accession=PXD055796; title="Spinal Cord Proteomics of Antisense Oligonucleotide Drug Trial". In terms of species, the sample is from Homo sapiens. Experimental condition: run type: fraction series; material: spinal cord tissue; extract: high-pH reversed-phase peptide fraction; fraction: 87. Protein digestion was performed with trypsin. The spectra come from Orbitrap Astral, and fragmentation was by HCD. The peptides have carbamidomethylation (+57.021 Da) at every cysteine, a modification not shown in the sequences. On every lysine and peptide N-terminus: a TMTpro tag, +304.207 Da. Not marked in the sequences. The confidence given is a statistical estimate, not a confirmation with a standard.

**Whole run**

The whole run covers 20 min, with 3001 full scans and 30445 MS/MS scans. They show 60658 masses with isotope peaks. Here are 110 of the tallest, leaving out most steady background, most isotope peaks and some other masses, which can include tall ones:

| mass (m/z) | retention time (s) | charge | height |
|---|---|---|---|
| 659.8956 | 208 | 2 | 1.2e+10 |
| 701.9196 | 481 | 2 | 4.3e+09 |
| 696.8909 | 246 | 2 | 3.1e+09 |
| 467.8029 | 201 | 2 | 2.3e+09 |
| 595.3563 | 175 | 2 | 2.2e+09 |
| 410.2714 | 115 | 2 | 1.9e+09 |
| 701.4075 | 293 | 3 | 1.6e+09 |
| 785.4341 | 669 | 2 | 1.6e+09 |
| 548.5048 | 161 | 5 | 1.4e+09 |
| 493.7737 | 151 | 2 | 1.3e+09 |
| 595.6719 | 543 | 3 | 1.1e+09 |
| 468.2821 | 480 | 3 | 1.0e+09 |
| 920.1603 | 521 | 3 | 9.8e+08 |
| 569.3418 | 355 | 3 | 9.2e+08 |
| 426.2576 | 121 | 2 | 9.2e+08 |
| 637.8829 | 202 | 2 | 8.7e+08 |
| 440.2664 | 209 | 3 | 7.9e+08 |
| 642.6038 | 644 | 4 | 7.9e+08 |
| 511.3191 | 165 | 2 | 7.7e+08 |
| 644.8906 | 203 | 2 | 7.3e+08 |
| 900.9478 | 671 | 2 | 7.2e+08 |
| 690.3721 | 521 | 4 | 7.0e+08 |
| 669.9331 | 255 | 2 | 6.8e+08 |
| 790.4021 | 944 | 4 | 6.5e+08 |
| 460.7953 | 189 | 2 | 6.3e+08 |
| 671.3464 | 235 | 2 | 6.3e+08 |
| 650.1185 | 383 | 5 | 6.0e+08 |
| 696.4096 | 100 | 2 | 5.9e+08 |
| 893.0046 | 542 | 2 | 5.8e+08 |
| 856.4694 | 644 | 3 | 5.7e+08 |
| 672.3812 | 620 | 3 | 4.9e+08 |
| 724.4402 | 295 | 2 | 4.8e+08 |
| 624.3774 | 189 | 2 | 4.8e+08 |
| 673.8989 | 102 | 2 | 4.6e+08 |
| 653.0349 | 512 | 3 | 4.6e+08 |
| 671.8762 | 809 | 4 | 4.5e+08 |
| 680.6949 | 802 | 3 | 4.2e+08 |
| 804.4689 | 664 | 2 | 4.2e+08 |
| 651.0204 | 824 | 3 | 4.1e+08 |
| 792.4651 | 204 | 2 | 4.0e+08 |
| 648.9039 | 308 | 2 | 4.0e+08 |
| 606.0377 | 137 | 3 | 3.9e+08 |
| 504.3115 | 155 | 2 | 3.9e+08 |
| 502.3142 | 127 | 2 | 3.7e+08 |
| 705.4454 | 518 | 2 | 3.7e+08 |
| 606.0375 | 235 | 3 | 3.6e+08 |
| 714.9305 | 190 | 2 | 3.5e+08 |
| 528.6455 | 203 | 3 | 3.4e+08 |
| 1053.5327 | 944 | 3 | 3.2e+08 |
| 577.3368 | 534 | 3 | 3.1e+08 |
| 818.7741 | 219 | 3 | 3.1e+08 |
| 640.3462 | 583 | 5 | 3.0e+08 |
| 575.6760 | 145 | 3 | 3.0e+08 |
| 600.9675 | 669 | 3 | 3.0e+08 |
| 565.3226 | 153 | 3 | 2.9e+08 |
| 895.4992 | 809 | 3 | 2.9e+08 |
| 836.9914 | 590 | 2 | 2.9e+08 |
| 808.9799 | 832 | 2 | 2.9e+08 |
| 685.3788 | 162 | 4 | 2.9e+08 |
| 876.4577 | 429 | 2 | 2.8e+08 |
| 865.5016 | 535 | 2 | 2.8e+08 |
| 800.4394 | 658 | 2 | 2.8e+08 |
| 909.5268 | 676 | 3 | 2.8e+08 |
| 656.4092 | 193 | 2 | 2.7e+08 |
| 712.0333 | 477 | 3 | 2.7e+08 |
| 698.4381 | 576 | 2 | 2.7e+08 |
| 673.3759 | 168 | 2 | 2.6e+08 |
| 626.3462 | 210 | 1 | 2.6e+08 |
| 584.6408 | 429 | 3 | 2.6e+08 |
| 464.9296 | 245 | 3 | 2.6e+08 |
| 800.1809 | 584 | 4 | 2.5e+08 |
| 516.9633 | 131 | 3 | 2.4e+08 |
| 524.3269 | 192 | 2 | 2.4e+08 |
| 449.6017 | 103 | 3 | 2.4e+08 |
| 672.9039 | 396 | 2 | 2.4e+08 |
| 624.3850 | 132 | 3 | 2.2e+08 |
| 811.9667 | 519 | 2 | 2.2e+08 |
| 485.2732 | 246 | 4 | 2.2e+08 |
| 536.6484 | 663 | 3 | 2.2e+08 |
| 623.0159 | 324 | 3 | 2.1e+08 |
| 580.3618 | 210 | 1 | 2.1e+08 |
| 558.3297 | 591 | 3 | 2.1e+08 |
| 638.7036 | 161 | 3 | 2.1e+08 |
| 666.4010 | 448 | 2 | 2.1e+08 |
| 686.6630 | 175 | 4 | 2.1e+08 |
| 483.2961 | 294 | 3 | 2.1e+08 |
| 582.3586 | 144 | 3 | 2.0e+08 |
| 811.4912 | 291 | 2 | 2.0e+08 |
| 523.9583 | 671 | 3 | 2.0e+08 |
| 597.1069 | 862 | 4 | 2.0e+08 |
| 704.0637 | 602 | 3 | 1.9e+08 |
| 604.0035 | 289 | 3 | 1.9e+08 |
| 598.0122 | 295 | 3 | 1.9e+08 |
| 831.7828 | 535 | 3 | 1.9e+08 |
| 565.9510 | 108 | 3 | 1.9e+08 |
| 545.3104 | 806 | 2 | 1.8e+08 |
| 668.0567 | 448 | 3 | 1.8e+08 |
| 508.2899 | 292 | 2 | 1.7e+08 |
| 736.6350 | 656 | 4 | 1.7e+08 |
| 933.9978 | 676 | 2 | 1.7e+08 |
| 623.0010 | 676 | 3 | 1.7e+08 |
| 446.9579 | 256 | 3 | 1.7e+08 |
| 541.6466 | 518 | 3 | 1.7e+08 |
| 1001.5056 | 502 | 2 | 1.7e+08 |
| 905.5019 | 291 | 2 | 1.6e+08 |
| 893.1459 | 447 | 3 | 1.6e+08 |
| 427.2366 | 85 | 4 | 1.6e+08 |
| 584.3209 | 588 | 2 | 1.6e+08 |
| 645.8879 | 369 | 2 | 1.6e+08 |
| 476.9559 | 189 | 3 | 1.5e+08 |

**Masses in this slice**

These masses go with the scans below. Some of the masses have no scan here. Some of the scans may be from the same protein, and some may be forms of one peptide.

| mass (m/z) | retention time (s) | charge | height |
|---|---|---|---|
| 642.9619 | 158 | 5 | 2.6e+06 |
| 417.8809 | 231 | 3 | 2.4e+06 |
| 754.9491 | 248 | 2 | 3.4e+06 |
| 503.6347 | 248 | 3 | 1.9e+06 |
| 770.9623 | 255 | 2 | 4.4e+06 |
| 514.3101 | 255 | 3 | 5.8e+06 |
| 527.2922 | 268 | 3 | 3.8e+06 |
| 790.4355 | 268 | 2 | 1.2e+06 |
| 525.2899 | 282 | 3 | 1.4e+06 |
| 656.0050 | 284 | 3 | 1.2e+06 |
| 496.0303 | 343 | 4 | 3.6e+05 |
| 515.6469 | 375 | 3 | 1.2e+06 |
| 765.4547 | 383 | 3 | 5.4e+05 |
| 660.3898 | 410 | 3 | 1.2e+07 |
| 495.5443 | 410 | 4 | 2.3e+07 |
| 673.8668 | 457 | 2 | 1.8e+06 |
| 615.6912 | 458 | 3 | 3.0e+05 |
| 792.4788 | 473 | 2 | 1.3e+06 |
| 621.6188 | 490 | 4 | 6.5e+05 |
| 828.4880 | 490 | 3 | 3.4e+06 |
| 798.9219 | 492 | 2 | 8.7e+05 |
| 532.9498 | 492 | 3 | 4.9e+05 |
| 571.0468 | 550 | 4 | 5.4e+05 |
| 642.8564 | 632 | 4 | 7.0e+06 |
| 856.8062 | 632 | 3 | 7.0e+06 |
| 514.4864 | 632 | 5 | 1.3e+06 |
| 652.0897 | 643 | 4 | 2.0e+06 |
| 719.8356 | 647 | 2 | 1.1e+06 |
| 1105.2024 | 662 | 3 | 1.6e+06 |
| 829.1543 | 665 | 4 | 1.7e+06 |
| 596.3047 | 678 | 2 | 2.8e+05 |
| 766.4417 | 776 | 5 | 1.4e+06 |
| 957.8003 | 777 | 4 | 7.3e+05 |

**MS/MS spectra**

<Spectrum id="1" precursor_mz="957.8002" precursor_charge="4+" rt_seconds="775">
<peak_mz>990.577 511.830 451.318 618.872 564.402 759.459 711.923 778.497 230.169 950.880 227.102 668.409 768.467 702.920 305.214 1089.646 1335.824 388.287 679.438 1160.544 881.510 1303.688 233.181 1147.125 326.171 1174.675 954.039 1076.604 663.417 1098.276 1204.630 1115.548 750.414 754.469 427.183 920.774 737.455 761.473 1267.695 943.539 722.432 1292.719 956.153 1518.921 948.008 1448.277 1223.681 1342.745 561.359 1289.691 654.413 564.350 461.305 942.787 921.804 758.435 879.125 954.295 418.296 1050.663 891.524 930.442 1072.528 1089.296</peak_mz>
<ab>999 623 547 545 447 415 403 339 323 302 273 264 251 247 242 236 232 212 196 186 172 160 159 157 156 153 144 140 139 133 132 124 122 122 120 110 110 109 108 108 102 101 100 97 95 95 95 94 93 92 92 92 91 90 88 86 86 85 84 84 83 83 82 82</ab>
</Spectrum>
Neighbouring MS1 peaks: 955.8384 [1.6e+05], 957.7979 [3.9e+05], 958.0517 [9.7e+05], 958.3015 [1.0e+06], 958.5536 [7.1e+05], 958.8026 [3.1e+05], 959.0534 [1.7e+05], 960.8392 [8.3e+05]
Best candidate: LKGDVDVSLPEVEGEMKVPDVDIK - 99%
Protein: Neuroblast differentiation-associated protein AHNAK (AHNAK, Q09666)
Marked peaks:
| m/z | ion |
|---|---|
| 990.577 | y6+ |
| 511.830 | b4++ |
| 451.318 | y1+ |
| 618.872 | b6++ |
| 564.402 | y2+ |
| 759.459 | b9-H2O++ |
| 711.923 | b8++ |
| 778.497 | y4+ |
| 227.102 | int PE |
| 668.409 | b7++ |
| 768.467 | b9++ |
| 702.920 | b8-H2O++ |
| 305.214 | cleaved tag |
| 1089.646 | y7+ |
| 1335.824 | b7+ |
| 679.438 | y3+ |
| 881.510 | b11++ |
| 1147.125 | y15++ |
| 326.171 | int PEV |
| 663.417 | int MKV |
| 750.414 | int GEMK |
| 427.183 | int PDVD |
| 761.473 | y8++ |
| 1518.921 | b9-NH3+ |
| 561.359 | b5++ |
| 564.350 | int MK |
| 418.296 | b1+ |
| 891.524 | y10++ |

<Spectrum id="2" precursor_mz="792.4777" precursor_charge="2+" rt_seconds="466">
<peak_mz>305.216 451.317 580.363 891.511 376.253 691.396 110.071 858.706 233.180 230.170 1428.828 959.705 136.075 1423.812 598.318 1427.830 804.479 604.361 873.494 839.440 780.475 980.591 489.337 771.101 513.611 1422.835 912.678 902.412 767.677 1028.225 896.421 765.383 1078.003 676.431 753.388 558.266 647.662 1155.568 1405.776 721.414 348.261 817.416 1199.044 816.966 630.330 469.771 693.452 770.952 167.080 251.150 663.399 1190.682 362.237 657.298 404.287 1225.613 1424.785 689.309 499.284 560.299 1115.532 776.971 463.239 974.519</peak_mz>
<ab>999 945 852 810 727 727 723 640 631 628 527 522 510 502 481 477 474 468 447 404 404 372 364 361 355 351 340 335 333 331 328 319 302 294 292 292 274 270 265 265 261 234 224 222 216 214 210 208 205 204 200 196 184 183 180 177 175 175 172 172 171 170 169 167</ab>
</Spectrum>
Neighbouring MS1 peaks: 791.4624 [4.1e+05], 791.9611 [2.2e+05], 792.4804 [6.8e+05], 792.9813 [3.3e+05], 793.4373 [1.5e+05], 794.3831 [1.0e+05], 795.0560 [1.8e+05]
Best candidate: AIDSLSIEK - 99%
Protein: Sarcosine dehydrogenase, mitochondrial (SARDH, Q9UL12)
Marked peaks:
| m/z | ion |
|---|---|
| 305.216 | cleaved tag |
| 451.317 | y1+ |
| 580.363 | y2+ |
| 891.511 | b6+ |
| 376.253 | b1+ |
| 691.396 | b4+ |
| 804.479 | b5+ |
| 604.361 | b3+ |
| 873.494 | b6-H2O+ |
| 780.475 | y4+ |
| 980.591 | y6+ |
| 489.337 | b2+ |
| 348.261 | a1+ |
| 693.452 | y3+ |
| 663.399 | a4+ |
| 1190.682 | y8-H2O+ |

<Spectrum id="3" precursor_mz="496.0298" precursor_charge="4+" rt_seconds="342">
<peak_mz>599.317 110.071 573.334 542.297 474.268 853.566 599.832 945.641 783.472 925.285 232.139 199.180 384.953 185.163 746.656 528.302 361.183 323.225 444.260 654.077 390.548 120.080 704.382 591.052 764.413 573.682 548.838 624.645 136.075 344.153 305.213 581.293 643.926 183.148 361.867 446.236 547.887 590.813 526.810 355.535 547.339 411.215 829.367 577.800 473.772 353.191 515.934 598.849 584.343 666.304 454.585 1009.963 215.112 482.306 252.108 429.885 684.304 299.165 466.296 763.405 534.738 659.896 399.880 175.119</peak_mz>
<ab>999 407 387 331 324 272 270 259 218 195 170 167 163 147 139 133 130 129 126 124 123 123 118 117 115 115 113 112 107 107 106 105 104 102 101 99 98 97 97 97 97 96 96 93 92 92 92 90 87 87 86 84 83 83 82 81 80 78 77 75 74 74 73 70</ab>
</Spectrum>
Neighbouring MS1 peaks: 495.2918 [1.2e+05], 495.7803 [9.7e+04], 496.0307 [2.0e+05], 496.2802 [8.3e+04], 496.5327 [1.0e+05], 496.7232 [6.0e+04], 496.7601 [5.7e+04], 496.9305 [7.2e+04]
Best candidate: LEVHYHNPLVIEGR with an M+1 precursor - 99%
Protein: Dopamine beta-hydroxylase (DBH, P09172)
Marked peaks:
| m/z | ion |
|---|---|
| 599.317 | b7++ |
| 110.071 | imm(H) |
| 573.334 | y5+ |
| 542.297 | b6++ |
| 474.268 | y4+ |
| 783.472 | b4+ |
| 232.139 | y2+ |
| 361.183 | y3+ |
| 704.382 | b9++ |
| 136.075 | imm(Y) |
| 344.153 | y3-NH3+ |
| 305.213 | cleaved tag |
| 361.867 | b6+++ |
| 590.813 | b7-NH3++ |
| 547.339 | b2+ |
| 473.772 | b5++ |
| 215.112 | y2-NH3+ |
| 252.108 | int HN |
| 399.880 | b7+++ |
| 175.119 | y1+ |

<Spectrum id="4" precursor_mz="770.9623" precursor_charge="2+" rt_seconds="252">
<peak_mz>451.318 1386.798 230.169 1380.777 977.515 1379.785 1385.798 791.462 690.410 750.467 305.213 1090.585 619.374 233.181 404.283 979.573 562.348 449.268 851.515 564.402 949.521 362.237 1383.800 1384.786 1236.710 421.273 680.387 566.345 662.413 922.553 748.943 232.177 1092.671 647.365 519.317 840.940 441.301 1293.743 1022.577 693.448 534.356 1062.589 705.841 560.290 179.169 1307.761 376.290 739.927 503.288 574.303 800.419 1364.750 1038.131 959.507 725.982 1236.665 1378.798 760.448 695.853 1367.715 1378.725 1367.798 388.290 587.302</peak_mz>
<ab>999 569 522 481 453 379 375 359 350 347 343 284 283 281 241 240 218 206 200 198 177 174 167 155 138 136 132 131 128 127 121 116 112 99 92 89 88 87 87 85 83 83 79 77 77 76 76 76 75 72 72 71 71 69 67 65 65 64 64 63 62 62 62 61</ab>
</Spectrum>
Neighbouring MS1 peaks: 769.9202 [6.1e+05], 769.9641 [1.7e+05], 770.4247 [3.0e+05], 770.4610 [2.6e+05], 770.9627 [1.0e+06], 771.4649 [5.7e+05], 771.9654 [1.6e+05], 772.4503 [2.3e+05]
Best candidate: GSLGATGEIK - 99%
Protein: Neuroblast differentiation-associated protein AHNAK (AHNAK, Q09666)
Marked peaks:
| m/z | ion |
|---|---|
| 451.318 | y1+ |
| 977.515 | b8+ |
| 791.462 | b6+ |
| 690.410 | b5+ |
| 750.467 | y4+ |
| 305.213 | cleaved tag |
| 619.374 | b4+ |
| 979.573 | y7+ |
| 562.348 | b3+ |
| 449.268 | b2+ |
| 851.515 | y5+ |
| 564.402 | y2+ |
| 949.521 | a8+ |
| 362.237 | b1+ |
| 421.273 | a2+ |
| 662.413 | a5+ |
| 922.553 | y6+ |
| 1092.671 | y8+ |
| 693.448 | y3+ |
| 534.356 | a3+ |
| 959.507 | b8-H2O+ |

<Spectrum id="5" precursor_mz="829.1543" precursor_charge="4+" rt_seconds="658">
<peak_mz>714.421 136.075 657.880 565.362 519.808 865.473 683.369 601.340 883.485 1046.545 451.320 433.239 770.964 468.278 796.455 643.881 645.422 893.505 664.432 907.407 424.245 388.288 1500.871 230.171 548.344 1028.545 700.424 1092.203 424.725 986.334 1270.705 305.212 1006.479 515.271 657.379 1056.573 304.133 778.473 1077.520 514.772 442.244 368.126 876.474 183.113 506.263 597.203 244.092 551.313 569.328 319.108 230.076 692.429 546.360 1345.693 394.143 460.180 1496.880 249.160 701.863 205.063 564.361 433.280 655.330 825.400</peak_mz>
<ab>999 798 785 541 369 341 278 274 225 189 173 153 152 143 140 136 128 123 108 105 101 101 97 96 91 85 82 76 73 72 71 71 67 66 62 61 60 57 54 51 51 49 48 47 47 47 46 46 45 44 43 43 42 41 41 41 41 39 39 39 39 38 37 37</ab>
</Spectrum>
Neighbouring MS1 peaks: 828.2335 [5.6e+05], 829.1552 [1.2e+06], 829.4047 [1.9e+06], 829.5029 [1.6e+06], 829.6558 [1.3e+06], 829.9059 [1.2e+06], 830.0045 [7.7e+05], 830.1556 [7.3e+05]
Best candidate: YTNLSYIGEGAYGM[Oxidation]VCSAYDNVNK - 99%
Protein: Mitogen-activated protein kinase 1 (MAPK1, P28482)
Marked peaks:
| m/z | ion |
|---|---|
| 136.075 | imm(Y) |
| 565.362 | y2+ |
| 865.473 | b5-H2O+ |
| 683.369 | b3+ |
| 883.485 | b5+ |
| 1046.545 | b6+ |
| 451.320 | y1+ |
| 468.278 | b1+ |
| 796.455 | b4+ |
| 893.505 | y5+ |
| 664.432 | y3+ |
| 548.344 | y2-NH3+ |
| 1028.545 | b6-H2O+ |
| 305.212 | cleaved tag |
| 1056.573 | y6+ |
| 304.133 | int GM[Oxidation]V |
| 778.473 | y4+ |
| 368.126 | int YGM[Oxidation] |
| 876.474 | y5-NH3+ |
| 244.092 | int GEG |
| 551.313 | b2-H2O+ |
| 569.328 | b2+ |
| 319.108 | int CSA |
| 230.076 | int DN |
| 1345.693 | b9+ |
| 205.063 | int GM[Oxidation] |

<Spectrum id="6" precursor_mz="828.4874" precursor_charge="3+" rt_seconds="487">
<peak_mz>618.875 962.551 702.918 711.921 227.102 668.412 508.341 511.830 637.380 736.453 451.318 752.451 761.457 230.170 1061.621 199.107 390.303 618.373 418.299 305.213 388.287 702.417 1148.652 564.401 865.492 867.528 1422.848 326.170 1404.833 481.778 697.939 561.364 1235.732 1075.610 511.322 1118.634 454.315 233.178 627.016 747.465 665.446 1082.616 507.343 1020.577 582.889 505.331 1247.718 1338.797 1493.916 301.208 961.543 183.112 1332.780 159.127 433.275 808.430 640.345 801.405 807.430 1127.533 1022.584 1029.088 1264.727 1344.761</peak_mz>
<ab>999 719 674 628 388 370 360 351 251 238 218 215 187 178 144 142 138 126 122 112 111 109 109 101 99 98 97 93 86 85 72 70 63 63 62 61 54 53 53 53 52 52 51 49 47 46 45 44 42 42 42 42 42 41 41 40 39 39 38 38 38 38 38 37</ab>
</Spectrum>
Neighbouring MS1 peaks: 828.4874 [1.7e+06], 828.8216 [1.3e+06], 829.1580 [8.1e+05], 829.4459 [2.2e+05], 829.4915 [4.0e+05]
Best candidate: IKGDVDVSVPEVEGK - 99%
Protein: Neuroblast differentiation-associated protein AHNAK (AHNAK, Q09666)
Marked peaks:
| m/z | ion |
|---|---|
| 618.875 | b6++ |
| 962.551 | y6+ |
| 702.918 | b8-H2O++ |
| 711.921 | b8++ |
| 227.102 | int PE |
| 668.412 | b7++ |
| 508.341 | y2+ |
| 511.830 | b4++ |
| 637.380 | y3+ |
| 736.453 | y4+ |
| 451.318 | y1+ |
| 752.451 | b9-H2O++ |
| 761.457 | b9++ |
| 1061.621 | y7+ |
| 199.107 | int PE-CO |
| 390.303 | a1+ |
| 418.299 | b1+ |
| 305.213 | cleaved tag |
| 1148.652 | y8+ |
| 865.492 | y5+ |
| 1422.848 | b8+ |
| 326.170 | int VPE |
| 1404.833 | b8-H2O+ |
| 481.778 | y6++ |
| 561.364 | b5++ |
| 454.315 | b3++ |
| 1247.718 | y9+ |
| 808.430 | y13-H2O++ |

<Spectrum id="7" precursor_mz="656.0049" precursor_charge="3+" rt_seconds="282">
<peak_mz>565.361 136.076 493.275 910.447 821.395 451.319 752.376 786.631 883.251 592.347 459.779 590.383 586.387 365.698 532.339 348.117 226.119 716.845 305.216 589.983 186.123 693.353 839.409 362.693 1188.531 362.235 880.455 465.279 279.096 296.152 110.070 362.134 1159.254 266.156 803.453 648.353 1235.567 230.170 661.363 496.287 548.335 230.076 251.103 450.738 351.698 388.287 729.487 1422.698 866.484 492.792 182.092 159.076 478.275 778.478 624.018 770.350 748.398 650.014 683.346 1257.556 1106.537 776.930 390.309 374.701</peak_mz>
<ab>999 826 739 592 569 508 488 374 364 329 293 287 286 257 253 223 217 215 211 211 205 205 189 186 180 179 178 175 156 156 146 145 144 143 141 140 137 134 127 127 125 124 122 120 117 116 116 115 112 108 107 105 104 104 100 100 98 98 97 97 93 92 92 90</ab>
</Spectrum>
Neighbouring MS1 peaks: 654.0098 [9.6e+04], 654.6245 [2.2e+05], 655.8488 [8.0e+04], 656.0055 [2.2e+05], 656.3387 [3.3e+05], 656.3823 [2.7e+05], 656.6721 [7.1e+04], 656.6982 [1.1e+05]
Compared with scan 5, this peptide measures about 1347.60 Da lighter. Shared peaks include scan 5's y1+, y2+ and y4+.
Best candidate: GMVCSAYDNVNK - 99%
Protein: Mitogen-activated protein kinase 1 (MAPK1, P28482)
Marked peaks:
| m/z | ion |
|---|---|
| 565.361 | y2+ |
| 136.076 | imm(Y) |
| 493.275 | b2+ |
| 910.447 | b6+ |
| 821.395 | b5-H2O+ |
| 451.319 | y1+ |
| 752.376 | b4+ |
| 592.347 | b3+ |
| 305.216 | cleaved tag |
| 839.409 | b5+ |
| 1188.531 | b8+ |
| 362.235 | b1+ |
| 465.279 | a2+ |
| 279.096 | int YD |
| 548.335 | y2-NH3+ |
| 230.076 | int DN |
| 251.103 | int YD-CO |
| 159.076 | int SA |
| 778.478 | y4+ |
| 650.014 | p-H2O+++ |

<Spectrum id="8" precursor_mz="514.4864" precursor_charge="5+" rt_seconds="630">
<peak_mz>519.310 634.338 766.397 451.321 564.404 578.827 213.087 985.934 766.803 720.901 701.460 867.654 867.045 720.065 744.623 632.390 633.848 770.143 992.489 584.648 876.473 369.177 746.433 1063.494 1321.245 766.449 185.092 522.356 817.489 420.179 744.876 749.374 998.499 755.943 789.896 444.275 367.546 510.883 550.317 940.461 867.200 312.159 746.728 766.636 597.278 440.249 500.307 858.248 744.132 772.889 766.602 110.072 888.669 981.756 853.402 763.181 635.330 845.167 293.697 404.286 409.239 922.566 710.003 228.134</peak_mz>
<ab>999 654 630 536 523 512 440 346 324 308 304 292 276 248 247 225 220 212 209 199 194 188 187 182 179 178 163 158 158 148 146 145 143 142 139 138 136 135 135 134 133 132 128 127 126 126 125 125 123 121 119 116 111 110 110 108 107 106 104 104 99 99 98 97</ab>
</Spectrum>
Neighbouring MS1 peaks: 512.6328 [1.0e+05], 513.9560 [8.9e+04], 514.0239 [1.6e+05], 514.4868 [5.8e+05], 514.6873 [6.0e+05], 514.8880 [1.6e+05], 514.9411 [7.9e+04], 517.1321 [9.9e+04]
Best candidate: VDINAPDVGVQGPDWHLK - 99%
Protein: Neuroblast differentiation-associated protein AHNAK (AHNAK, Q09666)
Marked peaks:
| m/z | ion |
|---|---|
| 519.310 | b2+ |
| 634.338 | y8-NH3++ |
| 451.321 | y1+ |
| 564.404 | y2+ |
| 578.827 | y7++ |
| 213.087 | int PD |
| 720.901 | y10++ |
| 701.460 | y3+ |
| 632.390 | b3+ |
| 633.848 | y8-H2O++ |
| 584.648 | y13+++ |
| 876.473 | y13++ |
| 369.177 | int PDVG |
| 746.433 | b4+ |
| 185.092 | int PD-CO |
| 817.489 | b5+ |
| 444.275 | y4++ |
| 510.883 | p-H2O^5 |
| 550.317 | y6++ |
| 110.072 | imm(H) |
| 404.286 | b1+ |
| 228.134 | int IN |

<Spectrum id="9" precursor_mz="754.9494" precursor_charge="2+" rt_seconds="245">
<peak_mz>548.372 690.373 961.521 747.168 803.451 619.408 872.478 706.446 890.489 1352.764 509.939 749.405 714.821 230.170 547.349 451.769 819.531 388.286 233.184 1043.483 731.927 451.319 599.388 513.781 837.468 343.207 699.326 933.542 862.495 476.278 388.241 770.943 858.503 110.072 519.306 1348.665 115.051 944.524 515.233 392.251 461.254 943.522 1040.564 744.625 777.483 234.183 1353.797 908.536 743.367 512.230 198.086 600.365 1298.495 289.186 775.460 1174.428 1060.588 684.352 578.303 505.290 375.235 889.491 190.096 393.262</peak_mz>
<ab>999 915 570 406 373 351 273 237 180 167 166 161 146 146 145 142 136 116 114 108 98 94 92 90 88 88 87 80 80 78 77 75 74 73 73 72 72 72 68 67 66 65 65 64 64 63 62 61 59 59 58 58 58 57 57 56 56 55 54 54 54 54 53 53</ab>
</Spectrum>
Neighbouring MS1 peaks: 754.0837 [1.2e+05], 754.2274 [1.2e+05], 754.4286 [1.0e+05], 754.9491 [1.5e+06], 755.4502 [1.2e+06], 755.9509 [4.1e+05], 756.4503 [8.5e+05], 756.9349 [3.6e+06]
Best candidate: GNVDISAPK - 99%
Protein: Neuroblast differentiation-associated protein AHNAK (AHNAK, Q09666)
Marked peaks:
| m/z | ion |
|---|---|
| 548.372 | y2+ |
| 690.373 | b4+ |
| 961.521 | b7+ |
| 803.451 | b5+ |
| 619.408 | y3+ |
| 872.478 | b6-H2O+ |
| 706.446 | y4+ |
| 890.489 | b6+ |
| 547.349 | a3+ |
| 819.531 | y5+ |
| 451.319 | y1+ |
| 862.495 | a6+ |
| 476.278 | b2+ |
| 944.524 | b7-H2O+ isotope |
| 943.522 | b7-H2O+ |
| 1040.564 | b8-H2O+ |
| 775.460 | a5+ |

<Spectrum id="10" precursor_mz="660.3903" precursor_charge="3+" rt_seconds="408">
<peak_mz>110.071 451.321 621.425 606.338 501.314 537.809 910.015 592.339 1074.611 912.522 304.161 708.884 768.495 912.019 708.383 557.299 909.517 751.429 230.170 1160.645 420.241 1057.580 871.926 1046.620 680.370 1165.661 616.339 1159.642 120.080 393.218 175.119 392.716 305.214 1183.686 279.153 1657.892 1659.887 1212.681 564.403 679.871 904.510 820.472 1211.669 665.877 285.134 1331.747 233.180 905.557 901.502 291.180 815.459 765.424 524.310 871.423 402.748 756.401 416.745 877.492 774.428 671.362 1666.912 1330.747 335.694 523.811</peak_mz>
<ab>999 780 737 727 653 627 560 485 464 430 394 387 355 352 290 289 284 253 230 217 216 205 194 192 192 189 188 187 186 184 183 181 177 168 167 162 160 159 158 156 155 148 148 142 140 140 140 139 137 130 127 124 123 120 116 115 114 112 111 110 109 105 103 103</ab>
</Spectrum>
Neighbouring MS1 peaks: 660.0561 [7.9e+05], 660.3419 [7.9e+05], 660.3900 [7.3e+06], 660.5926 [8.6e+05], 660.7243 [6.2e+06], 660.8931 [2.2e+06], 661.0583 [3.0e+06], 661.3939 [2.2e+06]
Best candidate: IREEIEHFGIK - 99%
Protein: Septin-4 (SEPTIN4, O43236)
Marked peaks:
| m/z | ion |
|---|---|
| 110.071 | imm(H) |
| 451.321 | y1+ |
| 621.425 | y3+ |
| 606.338 | b7++ |
| 537.809 | b6++ |
| 1074.611 | b6+ |
| 708.884 | b9++ isotope |
| 768.495 | y4+ |
| 708.383 | b9++ |
| 1057.580 | b6-NH3+ |
| 1046.620 | a6+ |
| 680.370 | b8++ isotope |
| 120.080 | imm(F) |
| 305.214 | cleaved tag |
| 1212.681 | b7+ isotope |
| 564.403 | y2+ |
| 679.871 | b8++ |
| 1211.669 | b7+ |
| 905.557 | y5+ |
| 815.459 | b4-NH3+ |
| 416.745 | b4++ |
| 671.362 | b8-NH3++ |

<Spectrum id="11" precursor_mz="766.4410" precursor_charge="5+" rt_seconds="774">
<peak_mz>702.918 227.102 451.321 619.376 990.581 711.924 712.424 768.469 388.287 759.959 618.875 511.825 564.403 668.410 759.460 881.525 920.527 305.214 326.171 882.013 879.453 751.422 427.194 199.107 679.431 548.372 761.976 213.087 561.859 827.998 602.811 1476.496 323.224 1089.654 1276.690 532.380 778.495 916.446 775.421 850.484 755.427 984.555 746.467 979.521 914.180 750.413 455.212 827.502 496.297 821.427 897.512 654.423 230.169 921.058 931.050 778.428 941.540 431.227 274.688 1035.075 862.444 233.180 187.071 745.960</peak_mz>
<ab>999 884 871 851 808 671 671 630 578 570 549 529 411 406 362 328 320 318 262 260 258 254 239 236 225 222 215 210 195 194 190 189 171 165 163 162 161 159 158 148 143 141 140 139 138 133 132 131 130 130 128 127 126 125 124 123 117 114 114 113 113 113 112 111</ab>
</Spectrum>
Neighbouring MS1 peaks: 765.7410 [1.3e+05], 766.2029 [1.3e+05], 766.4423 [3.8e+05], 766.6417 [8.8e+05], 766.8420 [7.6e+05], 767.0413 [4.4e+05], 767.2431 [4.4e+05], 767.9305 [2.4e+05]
Same neutral mass as scan 1, in a different charge state and at about the same time. Recurring here: scan 1's b9++, b11++, y1+, y2+, y3+, y4+, y6+ and y7+.
Best candidate: LKGDVDVSLPEVEGEMKVPDVDIK - 99%
Protein: Neuroblast differentiation-associated protein AHNAK (AHNAK, Q09666)
Marked peaks:
| m/z | ion |
|---|---|
| 702.918 | b8-H2O++ |
| 227.102 | int PE |
| 451.321 | y1+ |
| 990.581 | y6+ |
| 711.924 | b8++ |
| 712.424 | b8++ isotope |
| 768.469 | b9++ |
| 759.959 | b9-NH3++ |
| 618.875 | b6++ |
| 511.825 | b4++ |
| 564.403 | y2+ |
| 668.410 | b7++ |
| 759.460 | b9-H2O++ |
| 881.525 | b11++ |
| 305.214 | cleaved tag |
| 326.171 | int PEV |
| 199.107 | int PE-CO |
| 679.431 | y3+ |
| 213.087 | int PD |
| 1089.654 | y7+ |
| 532.380 | int KV |
| 778.495 | y4+ |
| 984.555 | y12++ |
| 750.413 | int GEMK |
| 455.212 | int PEVE |
| 931.050 | b12++ |
| 187.071 | int EG |

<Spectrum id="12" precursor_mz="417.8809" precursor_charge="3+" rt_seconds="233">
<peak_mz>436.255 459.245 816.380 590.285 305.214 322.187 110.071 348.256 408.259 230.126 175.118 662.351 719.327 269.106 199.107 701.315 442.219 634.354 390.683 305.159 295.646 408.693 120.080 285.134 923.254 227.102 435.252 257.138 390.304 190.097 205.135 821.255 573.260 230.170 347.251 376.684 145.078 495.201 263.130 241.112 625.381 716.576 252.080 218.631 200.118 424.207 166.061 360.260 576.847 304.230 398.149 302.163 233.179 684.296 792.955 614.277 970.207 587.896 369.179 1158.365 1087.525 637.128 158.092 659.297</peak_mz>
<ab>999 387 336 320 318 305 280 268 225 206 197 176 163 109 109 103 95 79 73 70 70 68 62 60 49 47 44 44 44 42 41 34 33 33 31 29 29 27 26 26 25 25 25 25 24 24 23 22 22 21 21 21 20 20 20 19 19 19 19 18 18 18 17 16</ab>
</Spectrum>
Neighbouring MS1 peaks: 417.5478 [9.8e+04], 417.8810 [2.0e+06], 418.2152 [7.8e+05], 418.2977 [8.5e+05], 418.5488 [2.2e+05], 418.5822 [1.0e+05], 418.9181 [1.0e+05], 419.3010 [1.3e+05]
Best candidate: MPEMHFR - 99%
Protein: Neuroblast differentiation-associated protein AHNAK (AHNAK, Q09666)
Marked peaks:
| m/z | ion |
|---|---|
| 436.255 | b1+ |
| 459.245 | y3+ |
| 816.380 | y6+ |
| 590.285 | y4+ |
| 305.214 | cleaved tag |
| 322.187 | y2+ |
| 110.071 | imm(H) |
| 408.259 | a1+ |
| 230.126 | y3++ |
| 175.118 | y1+ |
| 662.351 | b3+ |
| 719.327 | y5+ |
| 269.106 | int MH |
| 199.107 | int PE-CO |
| 701.315 | y5-H2O+ |
| 442.219 | y3-NH3+ |
| 634.354 | a3+ |
| 305.159 | y2-NH3+ |
| 295.646 | y4++ |
| 408.693 | y6++ |
| 120.080 | imm(F) |
| 285.134 | int HF |
| 227.102 | int PE |
| 257.138 | int HF-CO |
| 573.260 | y4-NH3+ |
| 495.201 | int PEMH |
| 241.112 | int MH-CO |
| 398.149 | int EMH |
| 158.092 | y1-NH3+ |

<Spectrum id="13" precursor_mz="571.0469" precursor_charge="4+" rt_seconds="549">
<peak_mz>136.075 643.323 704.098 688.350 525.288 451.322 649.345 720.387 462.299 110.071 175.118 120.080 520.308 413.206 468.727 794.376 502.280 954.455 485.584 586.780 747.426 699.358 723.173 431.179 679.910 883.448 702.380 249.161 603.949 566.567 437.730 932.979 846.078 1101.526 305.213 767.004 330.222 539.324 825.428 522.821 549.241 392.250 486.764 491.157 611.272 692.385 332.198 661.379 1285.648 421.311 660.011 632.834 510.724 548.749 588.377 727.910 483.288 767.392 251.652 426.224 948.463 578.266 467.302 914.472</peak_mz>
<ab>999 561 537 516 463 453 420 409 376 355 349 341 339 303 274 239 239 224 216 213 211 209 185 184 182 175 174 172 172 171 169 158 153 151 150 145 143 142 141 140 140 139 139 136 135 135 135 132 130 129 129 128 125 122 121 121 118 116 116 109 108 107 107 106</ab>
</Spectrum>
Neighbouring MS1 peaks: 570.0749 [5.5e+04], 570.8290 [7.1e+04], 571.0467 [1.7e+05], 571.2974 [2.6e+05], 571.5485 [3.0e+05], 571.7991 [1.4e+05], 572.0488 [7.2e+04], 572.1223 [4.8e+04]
Best candidate: SQEAYLLAFEHYVNHR - 99%
Protein: Thyroid hormone receptor alpha (THRA, P10827)
Marked peaks:
| m/z | ion |
|---|---|
| 136.075 | imm(Y) |
| 643.323 | y10++ |
| 688.350 | y5+ |
| 525.288 | y4+ |
| 649.345 | b3+ |
| 720.387 | b4+ |
| 110.071 | imm(H) |
| 175.118 | y1+ |
| 120.080 | imm(F) |
| 520.308 | b2+ |
| 413.206 | y6++ |
| 468.727 | y7-H2O++ |
| 954.455 | y7+ |
| 586.780 | y9++ |
| 883.448 | b5+ |
| 702.380 | b4-H2O+ |
| 1101.526 | y8+ |
| 305.213 | cleaved tag |
| 825.428 | y6+ |
| 392.250 | b1+ |
| 692.385 | a4+ |
| 332.198 | int LAF |
| 1285.648 | y10+ |
| 426.224 | y3+ |
| 578.266 | y9-NH3++ |

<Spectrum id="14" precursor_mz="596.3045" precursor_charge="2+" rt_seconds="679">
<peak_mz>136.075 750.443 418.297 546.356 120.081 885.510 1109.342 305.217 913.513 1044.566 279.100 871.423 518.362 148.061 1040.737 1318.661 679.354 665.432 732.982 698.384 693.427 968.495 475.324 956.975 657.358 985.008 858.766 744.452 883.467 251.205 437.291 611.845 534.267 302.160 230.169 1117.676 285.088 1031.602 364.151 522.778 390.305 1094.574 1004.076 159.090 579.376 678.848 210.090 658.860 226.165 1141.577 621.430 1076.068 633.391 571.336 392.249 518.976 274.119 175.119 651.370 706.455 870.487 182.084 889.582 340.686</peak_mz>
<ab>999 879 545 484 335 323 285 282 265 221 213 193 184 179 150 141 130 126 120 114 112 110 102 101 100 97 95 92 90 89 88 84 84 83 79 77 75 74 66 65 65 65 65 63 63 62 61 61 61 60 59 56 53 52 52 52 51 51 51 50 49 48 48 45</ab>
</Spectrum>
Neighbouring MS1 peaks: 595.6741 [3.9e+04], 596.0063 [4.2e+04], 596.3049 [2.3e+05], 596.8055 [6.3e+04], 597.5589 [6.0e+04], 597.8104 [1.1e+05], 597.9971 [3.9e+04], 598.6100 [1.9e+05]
Best candidate: IGAFGYME - 99%
Protein: Transforming protein RhoA (RHOA, P61586)
Marked peaks:
| m/z | ion |
|---|---|
| 136.075 | imm(Y) |
| 750.443 | b5+ |
| 418.297 | b1+ |
| 546.356 | b3+ |
| 120.081 | imm(F) |
| 305.217 | cleaved tag |
| 913.513 | b6+ |
| 1044.566 | b7+ |
| 279.100 | y2+ |
| 518.362 | a3+ |
| 148.061 | y1+ |
| 665.432 | a4+ |
| 693.427 | b4+ |
| 475.324 | b2+ |
| 390.305 | a1+ |

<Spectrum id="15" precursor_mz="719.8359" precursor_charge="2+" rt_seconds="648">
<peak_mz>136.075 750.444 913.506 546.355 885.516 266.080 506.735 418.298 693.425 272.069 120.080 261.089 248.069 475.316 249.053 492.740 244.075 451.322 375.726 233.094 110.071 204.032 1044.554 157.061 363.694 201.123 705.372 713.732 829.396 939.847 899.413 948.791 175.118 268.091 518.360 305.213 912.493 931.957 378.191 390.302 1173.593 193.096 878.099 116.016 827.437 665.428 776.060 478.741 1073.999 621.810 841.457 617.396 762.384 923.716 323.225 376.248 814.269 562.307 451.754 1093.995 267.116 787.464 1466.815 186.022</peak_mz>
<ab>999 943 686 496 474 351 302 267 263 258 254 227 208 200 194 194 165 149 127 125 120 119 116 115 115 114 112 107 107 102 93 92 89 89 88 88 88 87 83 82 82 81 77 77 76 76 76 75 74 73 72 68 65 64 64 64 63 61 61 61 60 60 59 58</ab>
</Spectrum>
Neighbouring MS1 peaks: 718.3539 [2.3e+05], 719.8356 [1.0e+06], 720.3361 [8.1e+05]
Against scan 14, this peptide measures about 247.06 Da heavier. The peaks in common include scan 14's b1+, b2+, b3+, b4+, b5+, b6+ and b7+.
Best candidate: IGAFGYMECS - 99%
Protein: Transforming protein RhoA (RHOA, P61586)
Marked peaks:
| m/z | ion |
|---|---|
| 136.075 | imm(Y) |
| 750.444 | b5+ |
| 913.506 | b6+ |
| 546.355 | b3+ |
| 885.516 | a6+ |
| 266.080 | y2+ |
| 418.298 | b1+ |
| 693.425 | b4+ |
| 120.080 | imm(F) |
| 261.089 | int ME |
| 248.069 | y2-H2O+ |
| 475.316 | b2+ |
| 233.094 | int ME-CO |
| 1044.554 | b7+ |
| 518.360 | a3+ |
| 305.213 | cleaved tag |
| 390.302 | a1+ |
| 1173.593 | b8+ |
| 665.428 | a4+ |

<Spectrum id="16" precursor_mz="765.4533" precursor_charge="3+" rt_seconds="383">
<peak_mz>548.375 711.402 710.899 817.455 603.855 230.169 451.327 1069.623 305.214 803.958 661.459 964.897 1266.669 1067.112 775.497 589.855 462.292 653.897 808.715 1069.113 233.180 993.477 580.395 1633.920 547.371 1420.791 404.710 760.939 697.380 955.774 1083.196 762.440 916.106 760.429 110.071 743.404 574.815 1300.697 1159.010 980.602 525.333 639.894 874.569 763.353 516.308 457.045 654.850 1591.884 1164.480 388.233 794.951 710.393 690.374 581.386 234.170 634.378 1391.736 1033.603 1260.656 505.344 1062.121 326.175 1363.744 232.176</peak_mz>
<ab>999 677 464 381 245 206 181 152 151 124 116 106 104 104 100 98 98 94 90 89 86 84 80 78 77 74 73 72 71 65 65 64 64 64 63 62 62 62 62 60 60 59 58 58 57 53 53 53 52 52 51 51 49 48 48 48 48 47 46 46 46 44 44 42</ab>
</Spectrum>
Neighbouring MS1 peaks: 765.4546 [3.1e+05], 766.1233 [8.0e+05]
Best candidate: KGEGPEVDVNLPK - 99%
Protein: Neuroblast differentiation-associated protein AHNAK (AHNAK, Q09666)
Marked peaks:
| m/z | ion |
|---|---|
| 548.375 | y2+ |
| 711.402 | b8++ isotope |
| 710.899 | b8++ |
| 817.455 | b10++ |
| 603.855 | b6++ |
| 451.327 | y1+ |
| 305.214 | cleaved tag |
| 661.459 | y3+ |
| 775.497 | y4+ |
| 462.292 | b3++ |
| 1633.920 | b10+ |
| 1420.791 | b8+ |
| 760.429 | b9++ |
| 980.602 | b4+ |
| 874.569 | y5+ |

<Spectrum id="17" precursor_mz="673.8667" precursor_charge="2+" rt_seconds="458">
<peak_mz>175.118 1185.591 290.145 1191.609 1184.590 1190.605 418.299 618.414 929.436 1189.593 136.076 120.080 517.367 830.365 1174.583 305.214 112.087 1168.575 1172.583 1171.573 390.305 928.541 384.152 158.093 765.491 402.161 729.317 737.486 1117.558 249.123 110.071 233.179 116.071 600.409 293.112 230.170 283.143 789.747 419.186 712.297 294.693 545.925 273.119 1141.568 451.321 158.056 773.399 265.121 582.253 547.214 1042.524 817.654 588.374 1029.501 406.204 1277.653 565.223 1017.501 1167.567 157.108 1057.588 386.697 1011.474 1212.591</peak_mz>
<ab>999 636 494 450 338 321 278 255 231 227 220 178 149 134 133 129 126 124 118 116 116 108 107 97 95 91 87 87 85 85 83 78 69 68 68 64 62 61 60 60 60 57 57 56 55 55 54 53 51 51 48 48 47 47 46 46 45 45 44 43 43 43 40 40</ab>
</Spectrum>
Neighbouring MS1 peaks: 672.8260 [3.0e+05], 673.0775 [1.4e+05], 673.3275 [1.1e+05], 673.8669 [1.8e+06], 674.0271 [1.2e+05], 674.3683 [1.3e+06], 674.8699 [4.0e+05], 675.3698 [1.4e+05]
Best candidate: LVTFYEDR - 99%
Protein: Ketimine reductase mu-crystallin (CRYM, Q14894)
Marked peaks:
| m/z | ion |
|---|---|
| 175.118 | y1+ |
| 290.145 | y2+ |
| 418.299 | b1+ |
| 618.414 | b3+ |
| 929.436 | y7+ |
| 136.076 | imm(Y) |
| 120.080 | imm(F) |
| 517.367 | b2+ |
| 830.365 | y6+ |
| 305.214 | cleaved tag |
| 112.087 | imm(R-NH3) |
| 390.305 | a1+ |
| 928.541 | b5+ |
| 158.093 | y1-NH3+ |
| 765.491 | b4+ |
| 402.161 | y3-NH3+ |
| 729.317 | y5+ |
| 737.486 | a4+ |
| 249.123 | int TF |
| 600.409 | b3-H2O+ |
| 293.112 | int YE |
| 419.186 | y3+ |
| 712.297 | y5-NH3+ |
| 273.119 | y2-NH3+ |
| 582.253 | y4+ |
| 565.223 | y4-NH3+ |
| 157.108 | y1-H2O+ |
| 1057.588 | b6+ |

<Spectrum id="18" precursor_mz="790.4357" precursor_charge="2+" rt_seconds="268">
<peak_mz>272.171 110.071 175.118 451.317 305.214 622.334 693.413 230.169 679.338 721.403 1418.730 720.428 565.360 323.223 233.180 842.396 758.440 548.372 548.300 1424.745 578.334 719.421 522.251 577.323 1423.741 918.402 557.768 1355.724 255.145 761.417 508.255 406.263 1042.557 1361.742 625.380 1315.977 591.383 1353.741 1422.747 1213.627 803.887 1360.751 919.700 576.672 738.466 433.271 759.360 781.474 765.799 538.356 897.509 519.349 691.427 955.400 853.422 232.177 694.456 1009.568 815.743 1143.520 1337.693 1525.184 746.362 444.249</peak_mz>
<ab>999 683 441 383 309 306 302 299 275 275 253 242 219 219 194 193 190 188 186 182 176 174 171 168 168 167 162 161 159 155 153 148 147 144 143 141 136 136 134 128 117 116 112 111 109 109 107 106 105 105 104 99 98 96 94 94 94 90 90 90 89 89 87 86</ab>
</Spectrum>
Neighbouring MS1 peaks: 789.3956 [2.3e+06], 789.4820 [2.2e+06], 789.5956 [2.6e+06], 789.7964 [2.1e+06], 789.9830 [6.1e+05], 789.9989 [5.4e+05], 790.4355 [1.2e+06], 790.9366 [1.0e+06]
Best candidate: QDMYLSSK - 90%
Protein: DmX-like protein 1 (DMXL1, Q9Y485)
Marked peaks:
| m/z | ion |
|---|---|
| 451.317 | y1+ |
| 305.214 | cleaved tag |
| 679.338 | b3+ |
| 842.396 | b4+ |
| 548.300 | b2+ |
| 625.380 | y3+ |
| 738.466 | y4+ |
| 433.271 | b1+ |
| 538.356 | y2+ |

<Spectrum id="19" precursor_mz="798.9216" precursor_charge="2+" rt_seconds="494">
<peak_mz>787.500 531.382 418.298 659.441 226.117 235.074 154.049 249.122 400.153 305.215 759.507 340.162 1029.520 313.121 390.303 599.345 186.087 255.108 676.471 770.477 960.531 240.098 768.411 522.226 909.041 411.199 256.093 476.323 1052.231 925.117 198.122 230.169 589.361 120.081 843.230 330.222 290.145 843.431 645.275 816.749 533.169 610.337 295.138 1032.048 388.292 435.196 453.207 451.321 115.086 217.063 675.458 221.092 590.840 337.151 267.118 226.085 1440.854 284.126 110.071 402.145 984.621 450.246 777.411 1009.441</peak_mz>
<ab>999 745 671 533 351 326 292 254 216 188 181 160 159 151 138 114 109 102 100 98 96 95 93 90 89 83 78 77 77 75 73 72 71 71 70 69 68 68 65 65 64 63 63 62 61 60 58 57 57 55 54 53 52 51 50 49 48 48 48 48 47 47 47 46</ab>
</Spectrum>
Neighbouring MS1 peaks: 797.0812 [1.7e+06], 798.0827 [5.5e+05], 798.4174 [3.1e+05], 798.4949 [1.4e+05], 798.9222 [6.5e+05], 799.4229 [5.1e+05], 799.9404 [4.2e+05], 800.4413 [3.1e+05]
Best candidate: LIQQPQNASM[Oxidation]F - 99%
Protein: 4-aminobutyrate aminotransferase, mitochondrial (ABAT, P80404)
Marked peaks:
| m/z | ion |
|---|---|
| 787.500 | b4+ |
| 531.382 | b2+ |
| 418.298 | b1+ |
| 659.441 | b3+ |
| 226.117 | int QP |
| 235.074 | int SM[Oxidation] |
| 249.122 | y2-CH4SO+ |
| 400.153 | y3+ |
| 305.215 | cleaved tag |
| 759.507 | a4+ |
| 340.162 | int PQN |
| 313.121 | y2+ |
| 390.303 | a1+ |
| 186.087 | int NA |
| 770.477 | b4-NH3+ |
| 411.199 | int PQNA |
| 198.122 | int QP-CO |
| 120.081 | imm(F) |
| 217.063 | int SM[Oxidation]-H2O |

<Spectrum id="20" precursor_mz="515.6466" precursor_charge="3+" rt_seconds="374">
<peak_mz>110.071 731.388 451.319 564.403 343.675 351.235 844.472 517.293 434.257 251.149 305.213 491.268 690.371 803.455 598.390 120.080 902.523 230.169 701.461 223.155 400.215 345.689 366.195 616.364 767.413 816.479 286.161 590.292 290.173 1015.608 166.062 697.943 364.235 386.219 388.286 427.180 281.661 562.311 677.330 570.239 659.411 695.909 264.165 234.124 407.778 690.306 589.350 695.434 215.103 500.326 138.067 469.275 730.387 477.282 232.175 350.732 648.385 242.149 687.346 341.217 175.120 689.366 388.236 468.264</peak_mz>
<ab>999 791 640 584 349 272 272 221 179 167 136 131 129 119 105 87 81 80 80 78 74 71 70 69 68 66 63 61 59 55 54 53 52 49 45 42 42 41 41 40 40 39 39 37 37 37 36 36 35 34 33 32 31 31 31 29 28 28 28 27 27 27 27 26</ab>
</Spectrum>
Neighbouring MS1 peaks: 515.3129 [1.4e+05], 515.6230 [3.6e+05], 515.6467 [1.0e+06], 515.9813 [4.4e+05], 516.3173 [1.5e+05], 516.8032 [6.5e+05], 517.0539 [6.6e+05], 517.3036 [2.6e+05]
Best candidate: PDVDLHLK - 99%
Protein: Neuroblast differentiation-associated protein AHNAK (AHNAK, Q09666)
Marked peaks:
| m/z | ion |
|---|---|
| 110.071 | imm(H) |
| 731.388 | b4+ |
| 451.319 | y1+ |
| 564.403 | y2+ |
| 351.235 | y3++ |
| 844.472 | b5+ |
| 517.293 | b2+ |
| 251.149 | int LH |
| 305.213 | cleaved tag |
| 491.268 | b6++ |
| 701.461 | y3+ |
| 223.155 | int LH-CO |
| 616.364 | b3+ |
| 816.479 | a5+ |
| 364.235 | int LHL |
| 407.778 | y4++ |
| 215.103 | int DV |

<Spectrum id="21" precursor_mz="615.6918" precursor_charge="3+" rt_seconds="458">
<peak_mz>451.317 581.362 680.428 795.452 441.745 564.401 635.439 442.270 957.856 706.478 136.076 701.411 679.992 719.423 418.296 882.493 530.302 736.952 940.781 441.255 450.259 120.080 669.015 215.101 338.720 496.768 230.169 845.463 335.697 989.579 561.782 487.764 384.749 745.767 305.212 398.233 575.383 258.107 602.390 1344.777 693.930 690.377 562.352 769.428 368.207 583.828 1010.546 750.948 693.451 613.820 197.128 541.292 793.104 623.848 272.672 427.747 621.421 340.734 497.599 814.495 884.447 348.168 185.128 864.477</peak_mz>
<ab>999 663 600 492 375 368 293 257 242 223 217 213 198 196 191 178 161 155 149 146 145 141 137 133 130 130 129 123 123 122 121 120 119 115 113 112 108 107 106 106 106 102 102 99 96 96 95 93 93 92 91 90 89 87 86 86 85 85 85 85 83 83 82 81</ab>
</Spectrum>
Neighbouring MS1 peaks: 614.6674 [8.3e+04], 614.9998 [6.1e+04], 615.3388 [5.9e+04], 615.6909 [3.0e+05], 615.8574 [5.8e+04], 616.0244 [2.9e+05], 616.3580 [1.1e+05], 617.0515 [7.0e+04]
Best candidate: LYVDSQEAALK - 99%
Protein: Ketimine reductase mu-crystallin (CRYM, Q14894)
Marked peaks:
| m/z | ion |
|---|---|
| 451.317 | y1+ |
| 581.362 | b2+ |
| 680.428 | b3+ |
| 795.452 | b4+ |
| 564.401 | y2+ |
| 635.439 | y3+ |
| 706.478 | y4+ |
| 136.076 | imm(Y) |
| 418.296 | b1+ |
| 882.493 | b5+ |
| 215.101 | int VD |
| 305.212 | cleaved tag |
| 258.107 | int QE |
| 1010.546 | b6+ |
| 623.848 | y9-H2O++ |
| 185.128 | int AL |
| 864.477 | b5-H2O+ |

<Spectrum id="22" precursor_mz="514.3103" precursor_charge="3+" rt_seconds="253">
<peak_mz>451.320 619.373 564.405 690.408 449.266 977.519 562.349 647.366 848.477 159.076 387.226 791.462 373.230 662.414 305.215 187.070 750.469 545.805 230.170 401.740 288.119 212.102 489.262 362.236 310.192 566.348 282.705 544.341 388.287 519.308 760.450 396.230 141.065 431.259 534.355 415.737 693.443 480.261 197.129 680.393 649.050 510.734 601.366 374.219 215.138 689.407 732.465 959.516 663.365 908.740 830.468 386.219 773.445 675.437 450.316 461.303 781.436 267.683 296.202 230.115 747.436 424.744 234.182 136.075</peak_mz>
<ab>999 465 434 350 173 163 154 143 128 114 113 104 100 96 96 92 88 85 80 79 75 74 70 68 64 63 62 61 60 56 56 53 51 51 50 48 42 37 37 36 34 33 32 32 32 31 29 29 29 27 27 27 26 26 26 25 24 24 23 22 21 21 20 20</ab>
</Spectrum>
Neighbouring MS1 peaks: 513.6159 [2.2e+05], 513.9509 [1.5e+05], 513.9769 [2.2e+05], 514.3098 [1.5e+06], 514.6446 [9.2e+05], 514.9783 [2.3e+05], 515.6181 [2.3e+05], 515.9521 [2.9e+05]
The same neutral mass as scan 4, in a different charge state and at about the same time. Shared peaks include that scan's b4+, b5+, b6+, b8+, y1+, y2+, y3+ and y4+.
Best candidate: GSLGATGEIK - 99%
Protein: Neuroblast differentiation-associated protein AHNAK (AHNAK, Q09666)
Marked peaks:
| m/z | ion |
|---|---|
| 451.320 | y1+ |
| 619.373 | b4+ |
| 564.405 | y2+ |
| 690.408 | b5+ |
| 449.266 | b2+ |
| 977.519 | b8+ |
| 562.349 | b3+ |
| 848.477 | b7+ |
| 159.076 | int TG |
| 791.462 | b6+ |
| 662.414 | a5+ |
| 305.215 | cleaved tag |
| 187.070 | int GE |
| 750.469 | y4+ |
| 288.119 | int TGE |
| 212.102 | int GAT-H2O |
| 362.236 | b1+ |
| 282.705 | y2++ |
| 544.341 | b3-H2O+ |
| 141.065 | int TG-H2O |
| 431.259 | b2-H2O+ |
| 534.355 | a3+ |
| 693.443 | y3+ |
| 601.366 | b4-H2O+ |
| 732.465 | y4-H2O+ |
| 959.516 | b8-H2O+ |
| 830.468 | b7-H2O+ |
| 773.445 | b6-H2O+ |
| 675.437 | y3-H2O+ |
| 230.115 | int GAT |

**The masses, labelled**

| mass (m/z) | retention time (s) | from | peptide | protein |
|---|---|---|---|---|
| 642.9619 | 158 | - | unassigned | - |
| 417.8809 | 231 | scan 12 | MPEMHFR | AHNAK |
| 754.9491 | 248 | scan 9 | GNVDISAPK | AHNAK |
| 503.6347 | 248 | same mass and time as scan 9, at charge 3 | GNVDISAPK | AHNAK |
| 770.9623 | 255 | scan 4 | GSLGATGEIK | AHNAK |
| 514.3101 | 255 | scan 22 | GSLGATGEIK | AHNAK |
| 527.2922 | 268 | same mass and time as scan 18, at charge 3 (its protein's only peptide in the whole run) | QDMYLSSK | DMXL1 (rests on one peptide) |
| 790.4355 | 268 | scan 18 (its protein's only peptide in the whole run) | QDMYLSSK | DMXL1 (rests on one peptide) |
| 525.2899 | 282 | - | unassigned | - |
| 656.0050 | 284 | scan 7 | GMVCSAYDNVNK | MAPK1 |
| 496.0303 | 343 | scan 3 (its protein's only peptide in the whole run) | LEVHYHNPLVIEGR with an M+1 precursor | DBH (rests on one peptide) |
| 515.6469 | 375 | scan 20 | PDVDLHLK | AHNAK |
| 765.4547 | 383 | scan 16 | KGEGPEVDVNLPK | AHNAK |
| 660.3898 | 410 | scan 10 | IREEIEHFGIK | SEPTIN4 |
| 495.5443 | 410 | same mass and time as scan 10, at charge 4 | IREEIEHFGIK | SEPTIN4 |
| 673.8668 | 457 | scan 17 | LVTFYEDR | CRYM |
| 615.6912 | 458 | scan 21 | LYVDSQEAALK | CRYM |
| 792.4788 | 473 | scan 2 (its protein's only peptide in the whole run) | AIDSLSIEK | SARDH (rests on one peptide) |
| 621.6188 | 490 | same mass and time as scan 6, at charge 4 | IKGDVDVSVPEVEGK | AHNAK |
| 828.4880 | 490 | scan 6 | IKGDVDVSVPEVEGK | AHNAK |
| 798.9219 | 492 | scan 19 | LIQQPQNASM[Oxidation]F | ABAT |
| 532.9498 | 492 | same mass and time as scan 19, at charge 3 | LIQQPQNASM[Oxidation]F | ABAT |
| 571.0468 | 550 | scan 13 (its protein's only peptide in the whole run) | SQEAYLLAFEHYVNHR | THRA (rests on one peptide) |
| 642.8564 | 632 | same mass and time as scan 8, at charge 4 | VDINAPDVGVQGPDWHLK | AHNAK |
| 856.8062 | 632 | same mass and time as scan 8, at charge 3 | VDINAPDVGVQGPDWHLK | AHNAK |
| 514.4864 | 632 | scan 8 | VDINAPDVGVQGPDWHLK | AHNAK |
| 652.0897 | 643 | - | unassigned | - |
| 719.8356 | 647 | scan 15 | IGAFGYMECS | RHOA |
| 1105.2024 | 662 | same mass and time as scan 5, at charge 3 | YTNLSYIGEGAYGM[Oxidation]VCSAYDNVNK | MAPK1 |
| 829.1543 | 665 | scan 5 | YTNLSYIGEGAYGM[Oxidation]VCSAYDNVNK | MAPK1 |
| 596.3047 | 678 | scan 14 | IGAFGYME | RHOA |
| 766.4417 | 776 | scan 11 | LKGDVDVSLPEVEGEMKVPDVDIK | AHNAK |
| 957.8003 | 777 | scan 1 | LKGDVDVSLPEVEGEMKVPDVDIK | AHNAK |

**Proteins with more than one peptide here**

- Scans 1, 4, 6, 8, 9, 11, 12, 16, 20 and 22: 8 peptides of Neuroblast differentiation-associated protein AHNAK (AHNAK, Q09666). These scans cover residues 821-828, 1057-1063, 1083-1091, 1140-1152, 1337-1360, 2467-2481, 2620-2637 and 5463-5472 of its 5890 residues.
- Scans 5 and 7: 2 peptides of Mitogen-activated protein kinase 1 (MAPK1, P28482). These scans cover residues 25-48 of its 360 residues.
- Scans 14 and 15: 2 peptides of Transforming protein RhoA (RHOA, P61586). These scans cover residues 151-160 of its 193 residues.
- Scans 17 and 21: 2 peptides of Ketimine reductase mu-crystallin (CRYM, Q14894). These scans cover residues 76-83 and 246-256 of its 314 residues.